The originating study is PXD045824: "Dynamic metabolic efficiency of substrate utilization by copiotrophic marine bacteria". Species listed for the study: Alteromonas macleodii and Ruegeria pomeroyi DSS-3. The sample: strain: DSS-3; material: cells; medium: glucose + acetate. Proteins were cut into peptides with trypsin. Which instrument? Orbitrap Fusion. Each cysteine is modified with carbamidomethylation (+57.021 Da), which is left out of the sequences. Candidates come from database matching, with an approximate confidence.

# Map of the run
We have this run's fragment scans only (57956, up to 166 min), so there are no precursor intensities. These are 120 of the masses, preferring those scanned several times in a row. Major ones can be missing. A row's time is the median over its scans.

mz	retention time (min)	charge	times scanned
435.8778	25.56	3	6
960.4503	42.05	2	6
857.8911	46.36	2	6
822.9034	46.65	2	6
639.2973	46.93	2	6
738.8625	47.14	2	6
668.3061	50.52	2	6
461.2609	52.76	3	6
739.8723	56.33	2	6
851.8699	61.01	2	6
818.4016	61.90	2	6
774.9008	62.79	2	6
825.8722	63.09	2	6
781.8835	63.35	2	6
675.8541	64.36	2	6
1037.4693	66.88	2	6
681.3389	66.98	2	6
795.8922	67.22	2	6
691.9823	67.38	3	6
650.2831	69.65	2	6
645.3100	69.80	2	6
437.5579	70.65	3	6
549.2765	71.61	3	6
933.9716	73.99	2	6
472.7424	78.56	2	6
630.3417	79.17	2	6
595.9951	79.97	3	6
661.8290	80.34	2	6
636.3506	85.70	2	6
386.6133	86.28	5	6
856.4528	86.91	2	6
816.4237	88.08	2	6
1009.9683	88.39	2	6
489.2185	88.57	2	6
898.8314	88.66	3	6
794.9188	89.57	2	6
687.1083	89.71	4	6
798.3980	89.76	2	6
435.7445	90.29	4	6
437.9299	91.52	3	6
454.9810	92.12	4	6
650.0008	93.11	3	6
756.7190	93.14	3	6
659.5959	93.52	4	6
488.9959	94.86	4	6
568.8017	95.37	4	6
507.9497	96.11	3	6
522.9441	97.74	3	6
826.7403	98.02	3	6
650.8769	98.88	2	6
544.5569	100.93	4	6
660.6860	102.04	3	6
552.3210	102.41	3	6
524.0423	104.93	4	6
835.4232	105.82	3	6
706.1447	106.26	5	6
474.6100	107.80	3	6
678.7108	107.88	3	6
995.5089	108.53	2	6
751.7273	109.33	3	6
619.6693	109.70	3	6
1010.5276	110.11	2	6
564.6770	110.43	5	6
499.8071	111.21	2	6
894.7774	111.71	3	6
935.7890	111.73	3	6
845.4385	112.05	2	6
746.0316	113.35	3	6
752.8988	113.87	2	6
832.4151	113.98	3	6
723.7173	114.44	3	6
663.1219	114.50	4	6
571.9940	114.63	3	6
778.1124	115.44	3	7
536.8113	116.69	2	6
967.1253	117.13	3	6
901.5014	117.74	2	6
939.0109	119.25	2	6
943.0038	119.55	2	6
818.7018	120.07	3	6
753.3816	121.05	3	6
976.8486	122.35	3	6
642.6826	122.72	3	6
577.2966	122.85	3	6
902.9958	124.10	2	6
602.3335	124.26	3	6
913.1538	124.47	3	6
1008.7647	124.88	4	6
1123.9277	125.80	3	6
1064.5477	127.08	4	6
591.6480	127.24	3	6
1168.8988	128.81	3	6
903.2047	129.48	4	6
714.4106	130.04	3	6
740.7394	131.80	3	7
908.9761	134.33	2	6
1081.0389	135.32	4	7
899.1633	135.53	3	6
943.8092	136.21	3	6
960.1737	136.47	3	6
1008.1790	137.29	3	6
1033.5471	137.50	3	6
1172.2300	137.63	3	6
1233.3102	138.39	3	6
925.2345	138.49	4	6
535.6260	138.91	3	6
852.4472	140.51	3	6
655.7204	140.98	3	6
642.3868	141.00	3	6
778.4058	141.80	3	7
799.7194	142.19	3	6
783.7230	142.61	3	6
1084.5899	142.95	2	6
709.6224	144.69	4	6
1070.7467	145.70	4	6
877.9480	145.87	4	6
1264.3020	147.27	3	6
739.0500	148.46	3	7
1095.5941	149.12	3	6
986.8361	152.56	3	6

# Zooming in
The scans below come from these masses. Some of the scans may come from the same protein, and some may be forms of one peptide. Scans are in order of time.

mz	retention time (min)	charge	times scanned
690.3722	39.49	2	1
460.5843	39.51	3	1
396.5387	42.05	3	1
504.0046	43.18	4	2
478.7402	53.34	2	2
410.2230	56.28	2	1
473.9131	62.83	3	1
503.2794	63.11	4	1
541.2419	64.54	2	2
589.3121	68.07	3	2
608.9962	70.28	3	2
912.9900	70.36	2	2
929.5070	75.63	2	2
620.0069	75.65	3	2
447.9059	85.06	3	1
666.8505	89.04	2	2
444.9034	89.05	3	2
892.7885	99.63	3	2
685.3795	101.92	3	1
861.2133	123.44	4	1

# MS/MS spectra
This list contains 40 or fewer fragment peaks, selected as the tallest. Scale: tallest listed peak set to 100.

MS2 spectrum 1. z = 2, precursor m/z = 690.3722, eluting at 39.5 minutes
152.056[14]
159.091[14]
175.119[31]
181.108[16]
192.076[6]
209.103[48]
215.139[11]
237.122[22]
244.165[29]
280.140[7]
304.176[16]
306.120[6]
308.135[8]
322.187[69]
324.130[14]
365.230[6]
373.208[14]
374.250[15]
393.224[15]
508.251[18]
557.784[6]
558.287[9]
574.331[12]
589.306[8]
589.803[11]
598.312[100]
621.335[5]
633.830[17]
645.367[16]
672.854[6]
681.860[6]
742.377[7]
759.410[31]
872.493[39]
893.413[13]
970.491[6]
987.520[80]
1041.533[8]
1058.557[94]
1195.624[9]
Candidate: LAHADLNAAEAKR, confident
From: Efflux transporter, RND family, MFP subunit (SPO1497, Q5LTB7)
Assigned peaks:
175.12,y(1)
374.25,y(3)
574.33,y(5)
645.37,y(6)
759.41,y(7)
872.49,y(8)
987.52,y(9)
1058.56,y(10)
1195.62,y(11)
598.31,y(11)(2+)
633.83,y(12)(2+)
322.19,b(3)
393.22,b(4)
508.25,b(5)
621.34,b(6)
742.38,y(7)-NH3
970.49,y(9)-NH3
1041.53,y(10)-NH3
589.31,y(11)-H2O(2+)
589.80,y(11)-NH3(2+)
304.18,b(3)-H2O
365.23,a(4)
681.86,parent-NH3(2+)
181.11,internal AH-CO
209.10,internal AH
280.14,internal AHA
324.13,internal HAD

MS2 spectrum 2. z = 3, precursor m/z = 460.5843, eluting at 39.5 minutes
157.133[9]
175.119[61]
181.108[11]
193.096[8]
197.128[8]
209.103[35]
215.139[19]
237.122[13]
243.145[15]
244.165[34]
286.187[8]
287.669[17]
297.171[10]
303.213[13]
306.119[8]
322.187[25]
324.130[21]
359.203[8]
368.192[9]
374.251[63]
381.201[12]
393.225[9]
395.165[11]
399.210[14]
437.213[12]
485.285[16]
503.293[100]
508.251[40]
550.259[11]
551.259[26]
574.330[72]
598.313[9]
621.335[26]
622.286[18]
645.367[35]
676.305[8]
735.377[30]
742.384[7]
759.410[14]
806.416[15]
The same neutral mass as scan 1, at another charge and at about the same time. Shared peaks include scan 1's b(5), b(6), y(1), y(3), y(5), y(6), y(7) and y(11)(2+).
Candidate: LAHADLNAAEAKR, confident
From: Efflux transporter, RND family, MFP subunit (SPO1497, Q5LTB7)
Assigned peaks:
175.12,y(1)
303.21,y(2)
374.25,y(3)
503.29,y(4)
574.33,y(5)
287.67,y(5)(2+)
645.37,y(6)
759.41,y(7)
598.31,y(11)(2+)
399.21,y(11)(3+)
322.19,b(3)
393.23,b(4)
508.25,b(5)
621.34,b(6)
735.38,b(7)
368.19,b(7)(2+)
806.42,b(8)
286.19,y(2)-NH3
485.29,y(4)-H2O
243.15,y(4)-H2O(2+)
742.38,y(7)-NH3
157.13,a(2)
181.11,internal AH-CO
209.10,internal AH
324.13,internal HAD
395.17,internal AHAD
437.21,internal HADL

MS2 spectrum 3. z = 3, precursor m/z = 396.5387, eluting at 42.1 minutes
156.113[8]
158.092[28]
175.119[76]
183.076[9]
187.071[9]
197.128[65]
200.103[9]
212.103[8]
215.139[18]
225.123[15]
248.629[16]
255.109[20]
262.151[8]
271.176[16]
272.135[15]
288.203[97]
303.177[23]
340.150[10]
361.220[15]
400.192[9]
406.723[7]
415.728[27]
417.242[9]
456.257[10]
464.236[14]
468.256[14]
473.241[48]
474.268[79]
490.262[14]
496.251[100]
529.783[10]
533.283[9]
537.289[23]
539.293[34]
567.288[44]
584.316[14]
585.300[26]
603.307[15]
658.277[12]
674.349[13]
Candidate: ELDRAEGELR, confident
From: DUF3775 domain-containing protein (SPO3310, Q5LNA2)
Assigned peaks:
175.12,y(1)
288.20,y(2)
417.24,y(3)
474.27,y(4)
603.31,y(5)
674.35,y(6)
415.73,y(7)(2+)
473.24,y(8)(2+)
529.78,y(9)(2+)
585.30,b(5)
158.09,y(1)-NH3
271.18,y(2)-NH3
456.26,y(4)-H2O
406.72,y(7)-H2O(2+)
464.24,y(8)-H2O(2+)
225.12,b(2)-H2O
340.15,b(3)-H2O
496.25,b(4)-H2O
248.63,b(4)-H2O(2+)
567.29,b(5)-H2O
215.14,a(2)
187.07,internal EG
272.14,internal DR

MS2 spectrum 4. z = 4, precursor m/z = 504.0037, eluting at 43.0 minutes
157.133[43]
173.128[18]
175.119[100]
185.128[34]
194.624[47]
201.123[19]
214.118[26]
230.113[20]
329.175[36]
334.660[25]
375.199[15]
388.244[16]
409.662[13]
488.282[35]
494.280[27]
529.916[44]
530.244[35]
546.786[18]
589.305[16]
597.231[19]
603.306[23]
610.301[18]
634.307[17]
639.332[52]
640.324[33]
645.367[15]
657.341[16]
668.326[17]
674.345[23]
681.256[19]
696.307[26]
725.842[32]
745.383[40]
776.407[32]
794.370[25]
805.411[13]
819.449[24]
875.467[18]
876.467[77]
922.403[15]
Candidate: LAAAVHDQDNAHLPGDGRR, probable
From: (2R)-3-sulfolactate dehydrogenase (comC, Q5LNL6)
Assigned peaks:
175.12,y(1)
388.24,y(3)
194.62,y(3)(2+)
657.34,y(6)
329.18,y(6)(2+)
546.79,y(10)(2+)
668.33,y(12)(2+)
725.84,y(13)(2+)
794.37,y(14)(2+)
529.92,y(14)(3+)
610.30,y(17)(3+)
185.13,b(2)
639.33,y(6)-H2O
157.13,a(2)
214.12,internal AAA

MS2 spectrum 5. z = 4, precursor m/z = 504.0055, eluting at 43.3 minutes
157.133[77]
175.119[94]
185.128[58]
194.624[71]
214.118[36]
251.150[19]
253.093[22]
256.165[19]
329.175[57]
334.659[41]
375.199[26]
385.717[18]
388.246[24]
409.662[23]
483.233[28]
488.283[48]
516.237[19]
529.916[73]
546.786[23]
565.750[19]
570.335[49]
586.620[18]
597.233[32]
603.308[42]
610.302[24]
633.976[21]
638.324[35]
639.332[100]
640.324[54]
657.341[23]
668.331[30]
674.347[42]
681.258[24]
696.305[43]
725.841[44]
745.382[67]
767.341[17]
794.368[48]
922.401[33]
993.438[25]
The same precursor as scan 4 and at about the same time. Shared peaks include scan 4's y(6), y(6)(2+), y(10)(2+), y(12)(2+), y(13)(2+), y(14)(2+), y(14)(3+) and y(17)(3+).
Candidate: LAAAVHDQDNAHLPGDGRR, confident
From: (2R)-3-sulfolactate dehydrogenase (comC, Q5LNL6)
Assigned peaks:
175.12,y(1)
194.62,y(3)(2+)
657.34,y(6)
329.18,y(6)(2+)
385.72,y(7)(2+)
546.79,y(10)(2+)
668.33,y(12)(2+)
725.84,y(13)(2+)
794.37,y(14)(2+)
529.92,y(14)(3+)
586.62,y(16)(3+)
610.30,y(17)(3+)
633.98,y(18)(3+)
185.13,b(2)
256.17,b(3)
639.33,y(6)-H2O
157.13,a(2)
214.12,internal AAA
251.15,internal HL
253.09,internal HD
483.23,internal PGDGR

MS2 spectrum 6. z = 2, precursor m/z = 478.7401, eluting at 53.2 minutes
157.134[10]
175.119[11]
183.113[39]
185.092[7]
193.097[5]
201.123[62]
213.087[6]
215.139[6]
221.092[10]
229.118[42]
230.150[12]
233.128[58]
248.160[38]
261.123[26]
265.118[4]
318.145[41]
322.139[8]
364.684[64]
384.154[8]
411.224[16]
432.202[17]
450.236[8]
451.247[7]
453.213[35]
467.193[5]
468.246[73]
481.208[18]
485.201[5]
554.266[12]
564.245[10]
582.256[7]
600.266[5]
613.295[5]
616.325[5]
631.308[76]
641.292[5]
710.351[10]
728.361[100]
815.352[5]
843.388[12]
Candidate: IDPYGYTK, confident
From: Efflux transporter, RND family, MFP subunit (SPO1497, Q5LTB7)
Assigned peaks:
248.16,y(2)
411.22,y(3)
468.25,y(4)
631.31,y(5)
728.36,y(6)
364.68,y(6)(2+)
843.39,y(7)
229.12,b(2)
230.15,y(2)-H2O
450.24,y(4)-H2O
613.30,y(5)-H2O
710.35,y(6)-H2O
201.12,a(2)
185.09,internal DP-CO
193.10,internal YG-CO
213.09,internal DP
221.09,internal YG
233.13,internal PY-CO
261.12,internal PY
265.12,internal YT
318.15,internal PYG
322.14,internal GYT
384.15,internal YGY
481.21,internal PYGY
485.20,internal YGYT
582.26,internal PYGYT

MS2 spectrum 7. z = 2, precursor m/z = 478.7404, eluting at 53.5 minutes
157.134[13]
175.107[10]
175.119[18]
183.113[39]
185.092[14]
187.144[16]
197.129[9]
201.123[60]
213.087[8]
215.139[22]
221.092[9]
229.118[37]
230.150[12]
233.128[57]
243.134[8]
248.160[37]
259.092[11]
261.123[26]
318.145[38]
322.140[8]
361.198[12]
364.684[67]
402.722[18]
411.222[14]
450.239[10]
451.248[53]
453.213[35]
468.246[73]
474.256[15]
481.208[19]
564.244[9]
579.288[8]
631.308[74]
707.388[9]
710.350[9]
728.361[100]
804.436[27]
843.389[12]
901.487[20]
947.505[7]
The same precursor as scan 6 and at about the same time. The peaks in common include that scan's b(2), y(2), y(3), y(4), y(5), y(6), y(6)(2+) and y(7).
Candidate: IDPYGYTK, confident
From: Efflux transporter, RND family, MFP subunit (SPO1497, Q5LTB7)
Assigned peaks:
248.16,y(2)
411.22,y(3)
468.25,y(4)
631.31,y(5)
728.36,y(6)
364.68,y(6)(2+)
843.39,y(7)
229.12,b(2)
230.15,y(2)-H2O
450.24,y(4)-H2O
710.35,y(6)-H2O
201.12,a(2)
185.09,internal DP-CO
213.09,internal DP
221.09,internal YG
233.13,internal PY-CO
261.12,internal PY
318.15,internal PYG
322.14,internal GYT
481.21,internal PYGY

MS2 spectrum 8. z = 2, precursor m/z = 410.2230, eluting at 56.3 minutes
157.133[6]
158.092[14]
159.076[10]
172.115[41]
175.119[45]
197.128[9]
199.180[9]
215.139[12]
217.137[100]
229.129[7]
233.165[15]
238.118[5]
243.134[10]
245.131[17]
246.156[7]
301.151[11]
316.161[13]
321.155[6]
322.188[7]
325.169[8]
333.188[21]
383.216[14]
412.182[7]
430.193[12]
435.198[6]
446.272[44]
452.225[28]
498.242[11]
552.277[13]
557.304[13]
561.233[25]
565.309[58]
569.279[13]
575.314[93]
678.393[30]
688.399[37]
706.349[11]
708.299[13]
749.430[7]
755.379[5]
Candidate: MLEISAR, confident
From: DUF3775 domain-containing protein (SPO3310, Q5LNA2)
Assigned peaks:
175.12,y(1)
246.16,y(2)
333.19,y(3)
446.27,y(4)
575.31,y(5)
688.40,y(6)
245.13,b(2)
158.09,y(1)-NH3
229.13,y(2)-NH3
316.16,y(3)-NH3
557.30,y(5)-H2O
217.14,a(2)
159.08,internal SA
215.14,internal LE-CO
243.13,internal LE

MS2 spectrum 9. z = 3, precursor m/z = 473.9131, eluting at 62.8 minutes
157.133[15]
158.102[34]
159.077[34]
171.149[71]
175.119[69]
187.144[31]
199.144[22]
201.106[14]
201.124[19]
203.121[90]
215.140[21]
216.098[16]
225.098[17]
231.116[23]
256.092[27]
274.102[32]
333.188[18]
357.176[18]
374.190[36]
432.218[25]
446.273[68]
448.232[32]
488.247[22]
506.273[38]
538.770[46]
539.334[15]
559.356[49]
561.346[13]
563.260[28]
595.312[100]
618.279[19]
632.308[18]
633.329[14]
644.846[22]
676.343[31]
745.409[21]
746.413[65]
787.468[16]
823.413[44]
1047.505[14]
Candidate: MVLTIDEEGRTR, confident
From: Efflux transporter, RND family, MFP subunit (SPO1497, Q5LTB7)
Assigned peaks:
175.12,y(1)
374.19,y(6)(2+)
488.25,y(8)(2+)
538.77,y(9)(2+)
595.31,y(10)(2+)
644.85,y(11)(2+)
231.12,b(2)
203.12,a(2)
Probable co-eluting peptide: SASQSHFIDLCR (3+), giving b(2) 159.08, y(3) 448.23, y(4) 563.26, y(5) 676.34, y(6) 823.41, y(8) 1047.51

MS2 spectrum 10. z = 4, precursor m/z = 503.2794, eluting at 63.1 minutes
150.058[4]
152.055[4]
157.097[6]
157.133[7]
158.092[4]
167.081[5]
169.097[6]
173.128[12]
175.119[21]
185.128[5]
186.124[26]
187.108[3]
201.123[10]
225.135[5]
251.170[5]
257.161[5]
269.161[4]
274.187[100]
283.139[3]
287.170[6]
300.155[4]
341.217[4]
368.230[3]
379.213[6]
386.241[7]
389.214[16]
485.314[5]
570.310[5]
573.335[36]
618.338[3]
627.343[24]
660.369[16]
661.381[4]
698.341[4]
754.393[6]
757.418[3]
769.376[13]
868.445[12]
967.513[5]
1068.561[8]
Candidate: GKTVVAQMRPANPSALDVR, confident
From: Efflux transporter, RND family, MFP subunit (SPO1497, Q5LTB7)
Assigned peaks:
175.12,y(1)
274.19,y(2)
389.21,y(3)
573.34,y(5)
660.37,y(6)
757.42,y(7)
379.21,y(7)(2+)
186.12,b(2)
287.17,b(3)
386.24,b(4)
627.34,b(12)(2+)
158.09,y(1)-NH3
257.16,y(2)-NH3
754.39,y(14)-H2O(2+)
169.10,b(2)-NH3
269.16,b(3)-H2O
368.23,b(4)-H2O
618.34,b(12)-H2O(2+)
157.13,internal AL-CO
173.13,internal TV-CO
185.13,internal AL
201.12,internal TV
283.14,internal PAN
300.16,internal ALD

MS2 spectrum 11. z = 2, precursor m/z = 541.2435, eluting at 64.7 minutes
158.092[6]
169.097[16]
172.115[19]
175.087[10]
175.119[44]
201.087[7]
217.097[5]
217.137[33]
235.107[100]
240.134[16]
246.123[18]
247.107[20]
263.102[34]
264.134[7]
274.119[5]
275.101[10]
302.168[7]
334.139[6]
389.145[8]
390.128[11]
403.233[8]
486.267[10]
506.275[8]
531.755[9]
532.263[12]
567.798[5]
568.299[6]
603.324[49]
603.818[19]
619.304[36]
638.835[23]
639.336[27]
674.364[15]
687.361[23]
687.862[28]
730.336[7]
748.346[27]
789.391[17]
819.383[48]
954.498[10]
Candidate: DFAESELDR, confident
From: Efflux transporter, RND family, MFP subunit (SPO1497, Q5LTB7)
Assigned peaks:
175.12,y(1)
403.23,y(3)
619.30,y(5)
748.35,y(6)
819.38,y(7)
263.10,b(2)
334.14,b(3)
158.09,y(1)-NH3
730.34,y(6)-H2O
235.11,a(2)
201.09,internal AE
Probable co-eluting peptide: QYDAPSLMR (2+), giving y(4) 506.28, y(5) 603.32, y(6) 674.36, y(7) 789.39

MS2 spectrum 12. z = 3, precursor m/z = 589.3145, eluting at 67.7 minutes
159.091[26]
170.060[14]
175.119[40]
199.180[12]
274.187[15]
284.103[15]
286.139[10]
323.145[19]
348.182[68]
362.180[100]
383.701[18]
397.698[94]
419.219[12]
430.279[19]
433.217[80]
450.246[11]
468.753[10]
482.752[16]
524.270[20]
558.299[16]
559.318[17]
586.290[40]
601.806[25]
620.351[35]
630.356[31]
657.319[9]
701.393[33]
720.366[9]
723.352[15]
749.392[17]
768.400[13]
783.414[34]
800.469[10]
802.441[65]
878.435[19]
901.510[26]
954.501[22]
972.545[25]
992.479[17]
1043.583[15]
Candidate: TREQAHAAVTAAEAALR, confident
From: Efflux transporter, RND family, MFP subunit (SPO1497, Q5LTB7)
Assigned peaks:
175.12,y(1)
430.28,y(4)
559.32,y(5)
630.36,y(6)
701.39,y(7)
802.44,y(8)
901.51,y(9)
972.55,y(10)
1043.58,y(11)
586.29,b(5)
723.35,b(6)
362.18,b(6)(2+)
397.70,b(7)(2+)
433.22,b(8)(2+)
482.75,b(9)(2+)
524.27,b(10)-H2O(2+)
558.30,a(5)

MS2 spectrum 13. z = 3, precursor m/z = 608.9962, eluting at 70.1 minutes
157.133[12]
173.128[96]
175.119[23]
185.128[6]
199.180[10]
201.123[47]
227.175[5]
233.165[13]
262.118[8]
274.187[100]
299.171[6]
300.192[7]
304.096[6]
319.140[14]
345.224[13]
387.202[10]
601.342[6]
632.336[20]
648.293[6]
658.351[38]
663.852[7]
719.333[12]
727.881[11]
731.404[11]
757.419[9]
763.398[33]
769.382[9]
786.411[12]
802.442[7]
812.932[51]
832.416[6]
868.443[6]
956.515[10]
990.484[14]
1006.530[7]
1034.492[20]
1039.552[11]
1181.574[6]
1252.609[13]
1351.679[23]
Relative to scan 10, this peptide measures about 185.12 Da lighter. Shared peaks include scan 10's y(1), y(2) and y(7). Shifted by that mass: scan 10's b(4) to 201.12 (b(2) here).
Candidate: TVVAQMRPANPSALDVR, confident
From: Efflux transporter, RND family, MFP subunit (SPO1497, Q5LTB7)
Assigned peaks:
175.12,y(1)
274.19,y(2)
757.42,y(7)
1039.55,y(10)
663.85,y(12)(2+)
727.88,y(13)(2+)
763.40,y(14)(2+)
812.93,y(15)(2+)
201.12,b(2)
300.19,b(3)
173.13,a(2)
157.13,internal AL-CO
185.13,internal AL
299.17,internal VAQ
Probable co-eluting peptide: FNGLQPTDGLR (2+), giving b(2) 262.12, b(3) 319.14, y(3) 345.22, y(6) 658.35, y(7) 786.41, y(9) 956.52

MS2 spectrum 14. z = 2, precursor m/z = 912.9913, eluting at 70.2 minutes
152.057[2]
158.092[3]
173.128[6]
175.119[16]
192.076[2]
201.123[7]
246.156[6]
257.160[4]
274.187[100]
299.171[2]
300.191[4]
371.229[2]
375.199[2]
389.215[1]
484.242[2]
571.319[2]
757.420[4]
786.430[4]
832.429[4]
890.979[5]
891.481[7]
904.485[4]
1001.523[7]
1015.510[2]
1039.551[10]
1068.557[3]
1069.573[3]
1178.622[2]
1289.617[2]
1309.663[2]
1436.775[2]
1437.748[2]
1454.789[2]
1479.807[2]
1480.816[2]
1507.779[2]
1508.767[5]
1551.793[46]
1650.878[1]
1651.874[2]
Same neutral mass as scan 13, at another charge and at about the same time. The peaks in common include that scan's b(2), b(3), y(1), y(2), y(7) and y(10).
Candidate: TVVAQMRPANPSALDVR, confident
From: Efflux transporter, RND family, MFP subunit (SPO1497, Q5LTB7)
Assigned peaks:
175.12,y(1)
274.19,y(2)
389.22,y(3)
757.42,y(7)
1039.55,y(10)
201.12,b(2)
300.19,b(3)
371.23,b(4)
786.43,b(7)
1068.56,b(10)
1436.78,b(14)
1551.79,b(15)
158.09,y(1)-NH3
257.16,y(2)-NH3
1178.62,y(11)-NH3
1309.66,y(12)-NH3
1507.78,y(14)-H2O
1508.77,y(14)-NH3
173.13,a(2)
904.49,parent-NH3(2+)
299.17,internal VAQ
484.24,internal PSALD

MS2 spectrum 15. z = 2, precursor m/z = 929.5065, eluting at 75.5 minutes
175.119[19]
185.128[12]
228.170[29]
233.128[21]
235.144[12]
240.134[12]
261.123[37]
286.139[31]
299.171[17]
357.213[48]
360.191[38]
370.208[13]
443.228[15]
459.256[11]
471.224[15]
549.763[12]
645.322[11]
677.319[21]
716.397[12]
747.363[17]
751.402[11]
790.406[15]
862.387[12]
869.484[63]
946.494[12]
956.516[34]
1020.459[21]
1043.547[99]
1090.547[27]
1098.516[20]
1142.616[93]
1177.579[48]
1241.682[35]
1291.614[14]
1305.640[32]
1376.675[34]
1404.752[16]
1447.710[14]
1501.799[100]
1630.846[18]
Candidate: VKEPYVVSSPVAGELQR, confident
From: Efflux transporter, RND family, MFP subunit (SPO1497, Q5LTB7)
Assigned peaks:
175.12,y(1)
869.48,y(8)
956.52,y(9)
1043.55,y(10)
1142.62,y(11)
1241.68,y(12)
1404.75,y(13)
1501.80,y(14)
751.40,y(14)(2+)
1630.85,y(15)
228.17,b(2)
357.21,b(3)
716.40,b(6)
233.13,internal PY-CO
261.12,internal PY
360.19,internal PYV
459.26,internal PYVV

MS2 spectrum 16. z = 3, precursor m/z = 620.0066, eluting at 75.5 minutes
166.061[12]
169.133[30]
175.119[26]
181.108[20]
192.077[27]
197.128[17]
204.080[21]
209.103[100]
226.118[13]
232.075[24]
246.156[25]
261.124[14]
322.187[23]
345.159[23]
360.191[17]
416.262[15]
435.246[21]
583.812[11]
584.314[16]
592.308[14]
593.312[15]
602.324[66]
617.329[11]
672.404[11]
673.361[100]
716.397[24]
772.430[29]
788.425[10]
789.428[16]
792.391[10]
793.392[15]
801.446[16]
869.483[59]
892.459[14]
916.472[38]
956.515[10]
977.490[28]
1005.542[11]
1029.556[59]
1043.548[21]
The same neutral mass as scan 15, at another charge and at about the same time. The peaks in common include scan 15's b(6), y(1), y(8), y(9) and y(10).
Candidate: VKEPYVVSSPVAGELQR, confident
From: Efflux transporter, RND family, MFP subunit (SPO1497, Q5LTB7)
Assigned peaks:
175.12,y(1)
416.26,y(3)
602.32,y(5)
673.36,y(6)
772.43,y(7)
869.48,y(8)
435.25,y(8)(2+)
956.52,y(9)
1043.55,y(10)
617.33,b(5)
716.40,b(6)
584.31,y(5)-H2O
360.19,internal PYV

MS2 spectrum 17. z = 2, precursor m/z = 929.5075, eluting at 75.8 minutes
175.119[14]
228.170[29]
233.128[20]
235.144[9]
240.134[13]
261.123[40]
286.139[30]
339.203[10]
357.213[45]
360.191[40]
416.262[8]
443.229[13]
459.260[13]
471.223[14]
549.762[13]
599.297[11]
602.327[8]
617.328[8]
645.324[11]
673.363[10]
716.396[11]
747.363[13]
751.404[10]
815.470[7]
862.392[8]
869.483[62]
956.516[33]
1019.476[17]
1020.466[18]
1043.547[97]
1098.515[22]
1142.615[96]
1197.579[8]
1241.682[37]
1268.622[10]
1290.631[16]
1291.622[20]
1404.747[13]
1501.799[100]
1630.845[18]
The same precursor as scan 15 and at about the same time. Recurring here: scan 15's y(9), y(10), y(11), y(12), y(13), y(14), y(14)(2+) and y(15).
Candidate: VKEPYVVSSPVAGELQR, confident
From: Efflux transporter, RND family, MFP subunit (SPO1497, Q5LTB7)
Assigned peaks:
175.12,y(1)
416.26,y(3)
602.33,y(5)
673.36,y(6)
869.48,y(8)
956.52,y(9)
1043.55,y(10)
1142.62,y(11)
1241.68,y(12)
1404.75,y(13)
1501.80,y(14)
751.40,y(14)(2+)
1630.85,y(15)
228.17,b(2)
357.21,b(3)
617.33,b(5)
716.40,b(6)
815.47,b(7)
339.20,b(3)-H2O
233.13,internal PY-CO
261.12,internal PY
360.19,internal PYV
459.26,internal PYVV

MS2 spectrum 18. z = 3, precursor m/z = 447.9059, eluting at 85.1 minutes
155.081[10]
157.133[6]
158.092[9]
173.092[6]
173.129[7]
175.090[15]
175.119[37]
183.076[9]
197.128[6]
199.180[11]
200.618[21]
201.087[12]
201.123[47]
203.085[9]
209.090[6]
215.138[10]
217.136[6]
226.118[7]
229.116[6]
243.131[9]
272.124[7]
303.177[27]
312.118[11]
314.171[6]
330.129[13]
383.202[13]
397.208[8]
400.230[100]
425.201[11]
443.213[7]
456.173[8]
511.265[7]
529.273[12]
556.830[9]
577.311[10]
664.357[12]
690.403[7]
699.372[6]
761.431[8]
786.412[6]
Candidate: EAEILSGLEPGAR, confident
From: Efflux transporter, RND family, MFP subunit (SPO1497, Q5LTB7)
Assigned peaks:
175.12,y(1)
303.18,y(3)
400.23,y(4)
200.62,y(4)(2+)
529.27,y(5)
699.37,y(7)
786.41,y(8)
201.09,b(2)
330.13,b(3)
443.21,b(4)
158.09,y(1)-NH3
383.20,y(4)-NH3
511.27,y(5)-H2O
183.08,b(2)-H2O
312.12,b(3)-H2O
425.20,b(4)-H2O
173.09,a(2)
155.08,internal PG
173.13,internal LS-CO
201.12,internal LS
226.12,internal PGA
314.17,internal AEI
397.21,internal GLEP

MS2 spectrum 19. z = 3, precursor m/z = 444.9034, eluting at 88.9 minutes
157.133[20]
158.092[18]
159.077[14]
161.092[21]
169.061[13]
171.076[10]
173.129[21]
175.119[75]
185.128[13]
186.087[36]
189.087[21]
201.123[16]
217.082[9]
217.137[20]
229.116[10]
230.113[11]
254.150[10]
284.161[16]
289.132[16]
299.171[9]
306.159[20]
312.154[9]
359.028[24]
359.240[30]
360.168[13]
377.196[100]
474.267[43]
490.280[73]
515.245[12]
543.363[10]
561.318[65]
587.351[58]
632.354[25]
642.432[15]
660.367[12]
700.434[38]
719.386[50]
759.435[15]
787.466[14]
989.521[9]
Candidate: ANLDTVSAAIAMR, confident
From: Efflux transporter, RND family, MFP subunit (SPO1497, Q5LTB7)
Assigned peaks:
175.12,y(1)
306.16,y(2)
377.20,y(3)
490.28,y(4)
561.32,y(5)
632.35,y(6)
719.39,y(7)
186.09,b(2)
299.17,b(3)
515.25,b(5)
289.13,y(2)-NH3
360.17,y(3)-NH3
169.06,b(2)-NH3
158.09,a(2)
157.13,internal AI-CO
159.08,internal SA
173.13,internal TV-CO
185.13,internal AI
201.12,internal TV
217.08,internal DT
229.12,internal LD
230.11,internal SAA
Probable co-eluting peptide: TSLLDAIR (2+), giving b(2) 189.09, y(3) 359.24, y(4) 474.27, y(5) 587.35, y(6) 700.43, y(7) 787.47

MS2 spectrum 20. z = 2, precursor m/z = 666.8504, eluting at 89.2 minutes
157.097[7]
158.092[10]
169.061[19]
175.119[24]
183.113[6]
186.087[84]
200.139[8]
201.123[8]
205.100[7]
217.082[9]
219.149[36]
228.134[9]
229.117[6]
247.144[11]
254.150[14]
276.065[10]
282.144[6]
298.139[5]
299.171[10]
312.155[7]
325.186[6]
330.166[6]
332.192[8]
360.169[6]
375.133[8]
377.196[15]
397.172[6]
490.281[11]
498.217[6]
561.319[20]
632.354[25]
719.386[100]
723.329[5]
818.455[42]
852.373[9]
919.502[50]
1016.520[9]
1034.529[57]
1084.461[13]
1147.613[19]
Same neutral mass as scan 19, at another charge and at about the same time. Recurring here: that scan's b(2), b(3), y(1), y(3), y(4), y(5), y(6) and y(7).
Candidate: ANLDTVSAAIAMR, confident
From: Efflux transporter, RND family, MFP subunit (SPO1497, Q5LTB7)
Assigned peaks:
175.12,y(1)
377.20,y(3)
490.28,y(4)
561.32,y(5)
632.35,y(6)
719.39,y(7)
818.46,y(8)
919.50,y(9)
1034.53,y(10)
1147.61,y(11)
186.09,b(2)
299.17,b(3)
360.17,y(3)-NH3
1016.52,y(10)-H2O
169.06,b(2)-NH3
282.14,b(3)-NH3
397.17,b(4)-NH3
498.22,b(5)-NH3
158.09,a(2)
183.11,internal TV-H2O
200.14,internal NL-CO
201.12,internal TV
217.08,internal DT
228.13,internal NL
229.12,internal LD
312.16,internal LDT-H2O
330.17,internal LDT

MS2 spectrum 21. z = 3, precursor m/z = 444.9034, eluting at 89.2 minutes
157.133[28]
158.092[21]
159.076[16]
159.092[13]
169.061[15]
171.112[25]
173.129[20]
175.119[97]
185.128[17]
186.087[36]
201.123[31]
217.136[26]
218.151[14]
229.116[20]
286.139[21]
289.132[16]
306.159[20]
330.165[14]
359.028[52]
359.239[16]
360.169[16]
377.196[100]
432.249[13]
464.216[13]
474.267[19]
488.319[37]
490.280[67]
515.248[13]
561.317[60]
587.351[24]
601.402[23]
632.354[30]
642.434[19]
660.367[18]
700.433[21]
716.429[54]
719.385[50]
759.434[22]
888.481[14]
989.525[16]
The same precursor as scan 19 and at about the same time. The peaks in common include that scan's b(5), y(1), y(2), y(3), y(4), y(5), y(6) and y(7).
Candidate: ANLDTVSAAIAMR, confident
From: Efflux transporter, RND family, MFP subunit (SPO1497, Q5LTB7)
Assigned peaks:
175.12,y(1)
306.16,y(2)
377.20,y(3)
490.28,y(4)
561.32,y(5)
632.35,y(6)
719.39,y(7)
186.09,b(2)
515.25,b(5)
289.13,y(2)-NH3
360.17,y(3)-NH3
169.06,b(2)-NH3
158.09,a(2)
157.13,internal AI-CO
159.08,internal SA
173.13,internal TV-CO
185.13,internal AI
201.12,internal TV
229.12,internal LD
330.17,internal LDT
Probable co-eluting peptide: TSLLDAIR (2+), giving y(3) 359.24, y(4) 474.27, y(5) 587.35, y(6) 700.43

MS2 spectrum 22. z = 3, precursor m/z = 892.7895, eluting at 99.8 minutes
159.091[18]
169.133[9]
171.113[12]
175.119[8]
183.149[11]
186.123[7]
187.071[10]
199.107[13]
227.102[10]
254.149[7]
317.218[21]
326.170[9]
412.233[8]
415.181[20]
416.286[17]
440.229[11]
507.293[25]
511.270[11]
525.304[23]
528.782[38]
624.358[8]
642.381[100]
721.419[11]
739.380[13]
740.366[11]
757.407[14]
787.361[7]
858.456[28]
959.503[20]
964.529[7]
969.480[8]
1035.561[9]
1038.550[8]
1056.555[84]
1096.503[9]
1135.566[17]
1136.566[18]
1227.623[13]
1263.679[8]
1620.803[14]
Candidate: EGKPIPVGWALDGEGNPTTDPEVGLK, confident
From: (2R)-3-sulfolactate dehydrogenase (comC, Q5LNL6)
Assigned peaks:
317.22,y(3)
416.29,y(4)
642.38,y(6)
757.41,y(7)
858.46,y(8)
959.50,y(9)
1056.56,y(10)
528.78,y(10)(2+)
1227.62,y(12)
187.07,b(2)
525.30,b(5)
721.42,b(7)
964.53,b(9)
1035.56,b(10)
1263.68,b(12)
1620.80,b(16)
1038.55,y(10)-H2O
507.29,b(5)-H2O
254.15,b(5)-H2O(2+)
171.11,internal GL
186.12,internal GK
199.11,internal PT
227.10,internal PE
326.17,internal PEV
415.18,internal LDGE
440.23,internal PVGW
511.27,internal PVGWA
159.09,imm(W)

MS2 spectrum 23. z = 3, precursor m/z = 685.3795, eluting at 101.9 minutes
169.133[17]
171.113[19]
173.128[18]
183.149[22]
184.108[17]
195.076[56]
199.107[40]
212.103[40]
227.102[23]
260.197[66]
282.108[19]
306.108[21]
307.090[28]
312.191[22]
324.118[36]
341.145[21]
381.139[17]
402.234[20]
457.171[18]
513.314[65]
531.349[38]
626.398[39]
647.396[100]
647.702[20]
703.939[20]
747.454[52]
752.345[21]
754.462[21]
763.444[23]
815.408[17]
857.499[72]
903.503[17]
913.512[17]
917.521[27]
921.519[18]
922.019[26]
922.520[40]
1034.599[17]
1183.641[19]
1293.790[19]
Candidate: NPEGYSIPLRAPIDGTILK, probable
From: Efflux transporter, RND family, MFP subunit (SPO1497, Q5LTB7)
Assigned peaks:
260.20,y(2)
531.35,y(5)
1293.79,y(12)
647.40,y(12)(2+)
703.94,y(13)(2+)
747.45,y(14)(2+)
857.50,y(16)(2+)
922.02,y(17)(2+)
212.10,b(2)
341.15,b(3)
913.51,y(17)-NH3(2+)
195.08,b(2)-NH3
324.12,b(3)-NH3
381.14,b(4)-NH3
184.11,a(2)
199.11,internal PE-CO
227.10,internal PE
922.52,y(17)(2+)+i

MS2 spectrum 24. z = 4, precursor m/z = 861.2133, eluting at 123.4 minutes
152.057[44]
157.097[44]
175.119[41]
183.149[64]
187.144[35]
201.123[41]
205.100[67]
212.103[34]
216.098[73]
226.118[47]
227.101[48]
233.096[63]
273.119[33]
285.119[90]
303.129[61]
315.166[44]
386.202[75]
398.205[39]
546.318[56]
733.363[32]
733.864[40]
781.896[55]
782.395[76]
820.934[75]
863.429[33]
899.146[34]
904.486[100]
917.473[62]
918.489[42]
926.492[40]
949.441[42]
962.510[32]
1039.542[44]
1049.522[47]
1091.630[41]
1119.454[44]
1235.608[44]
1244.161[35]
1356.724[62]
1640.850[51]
Candidate: no peptide assigned

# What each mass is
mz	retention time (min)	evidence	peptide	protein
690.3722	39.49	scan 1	LAHADLNAAEAKR	Efflux transporter, RND family, MFP subunit (Q5LTB7)
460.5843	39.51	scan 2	LAHADLNAAEAKR	Efflux transporter, RND family, MFP subunit (Q5LTB7)
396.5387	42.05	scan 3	ELDRAEGELR	DUF3775 domain-containing protein (Q5LNA2)
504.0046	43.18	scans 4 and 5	LAAAVHDQDNAHLPGDGRR	comC
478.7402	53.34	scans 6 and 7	IDPYGYTK	Efflux transporter, RND family, MFP subunit (Q5LTB7)
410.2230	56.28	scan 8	MLEISAR	DUF3775 domain-containing protein (Q5LNA2)
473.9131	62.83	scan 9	MVLTIDEEGRTR	Efflux transporter, RND family, MFP subunit (Q5LTB7)
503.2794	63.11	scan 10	GKTVVAQMRPANPSALDVR	Efflux transporter, RND family, MFP subunit (Q5LTB7)
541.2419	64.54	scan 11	DFAESELDR	Efflux transporter, RND family, MFP subunit (Q5LTB7)
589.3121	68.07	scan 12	TREQAHAAVTAAEAALR	Efflux transporter, RND family, MFP subunit (Q5LTB7)
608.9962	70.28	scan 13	TVVAQMRPANPSALDVR	Efflux transporter, RND family, MFP subunit (Q5LTB7)
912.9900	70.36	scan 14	TVVAQMRPANPSALDVR	Efflux transporter, RND family, MFP subunit (Q5LTB7)
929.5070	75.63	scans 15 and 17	VKEPYVVSSPVAGELQR	Efflux transporter, RND family, MFP subunit (Q5LTB7)
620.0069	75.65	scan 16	VKEPYVVSSPVAGELQR	Efflux transporter, RND family, MFP subunit (Q5LTB7)
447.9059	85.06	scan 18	EAEILSGLEPGAR	Efflux transporter, RND family, MFP subunit (Q5LTB7)
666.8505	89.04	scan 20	ANLDTVSAAIAMR	Efflux transporter, RND family, MFP subunit (Q5LTB7)
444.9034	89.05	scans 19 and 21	ANLDTVSAAIAMR	Efflux transporter, RND family, MFP subunit (Q5LTB7)
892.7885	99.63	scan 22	EGKPIPVGWALDGEGNPTTDPEVGLK	comC
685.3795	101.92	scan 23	NPEGYSIPLRAPIDGTILK	Efflux transporter, RND family, MFP subunit (Q5LTB7)
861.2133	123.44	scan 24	not assigned	-

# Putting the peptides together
- Scans 1, 2, 6, 7, 9, 10, 11, 12, 13, 14, 15, 16, 17, 18, 19, 20, 21 and 23: 11 peptides of Efflux transporter, RND family, MFP subunit (SPO1497, Q5LTB7). These scans cover residues 48-76, 88-145, 172-184, 211-229, 292-299 and 383-395 of its 416 residues.
- Scans 3 and 8: 2 peptides of DUF3775 domain-containing protein (SPO3310, Q5LNA2). These scans cover residues 1-7 and 18-27 of its 105 residues.
- Scans 4, 5 and 22: 2 peptides of (2R)-3-sulfolactate dehydrogenase (comC, Q5LNL6). These scans cover residues 196-221 and 292-310 of its 337 residues.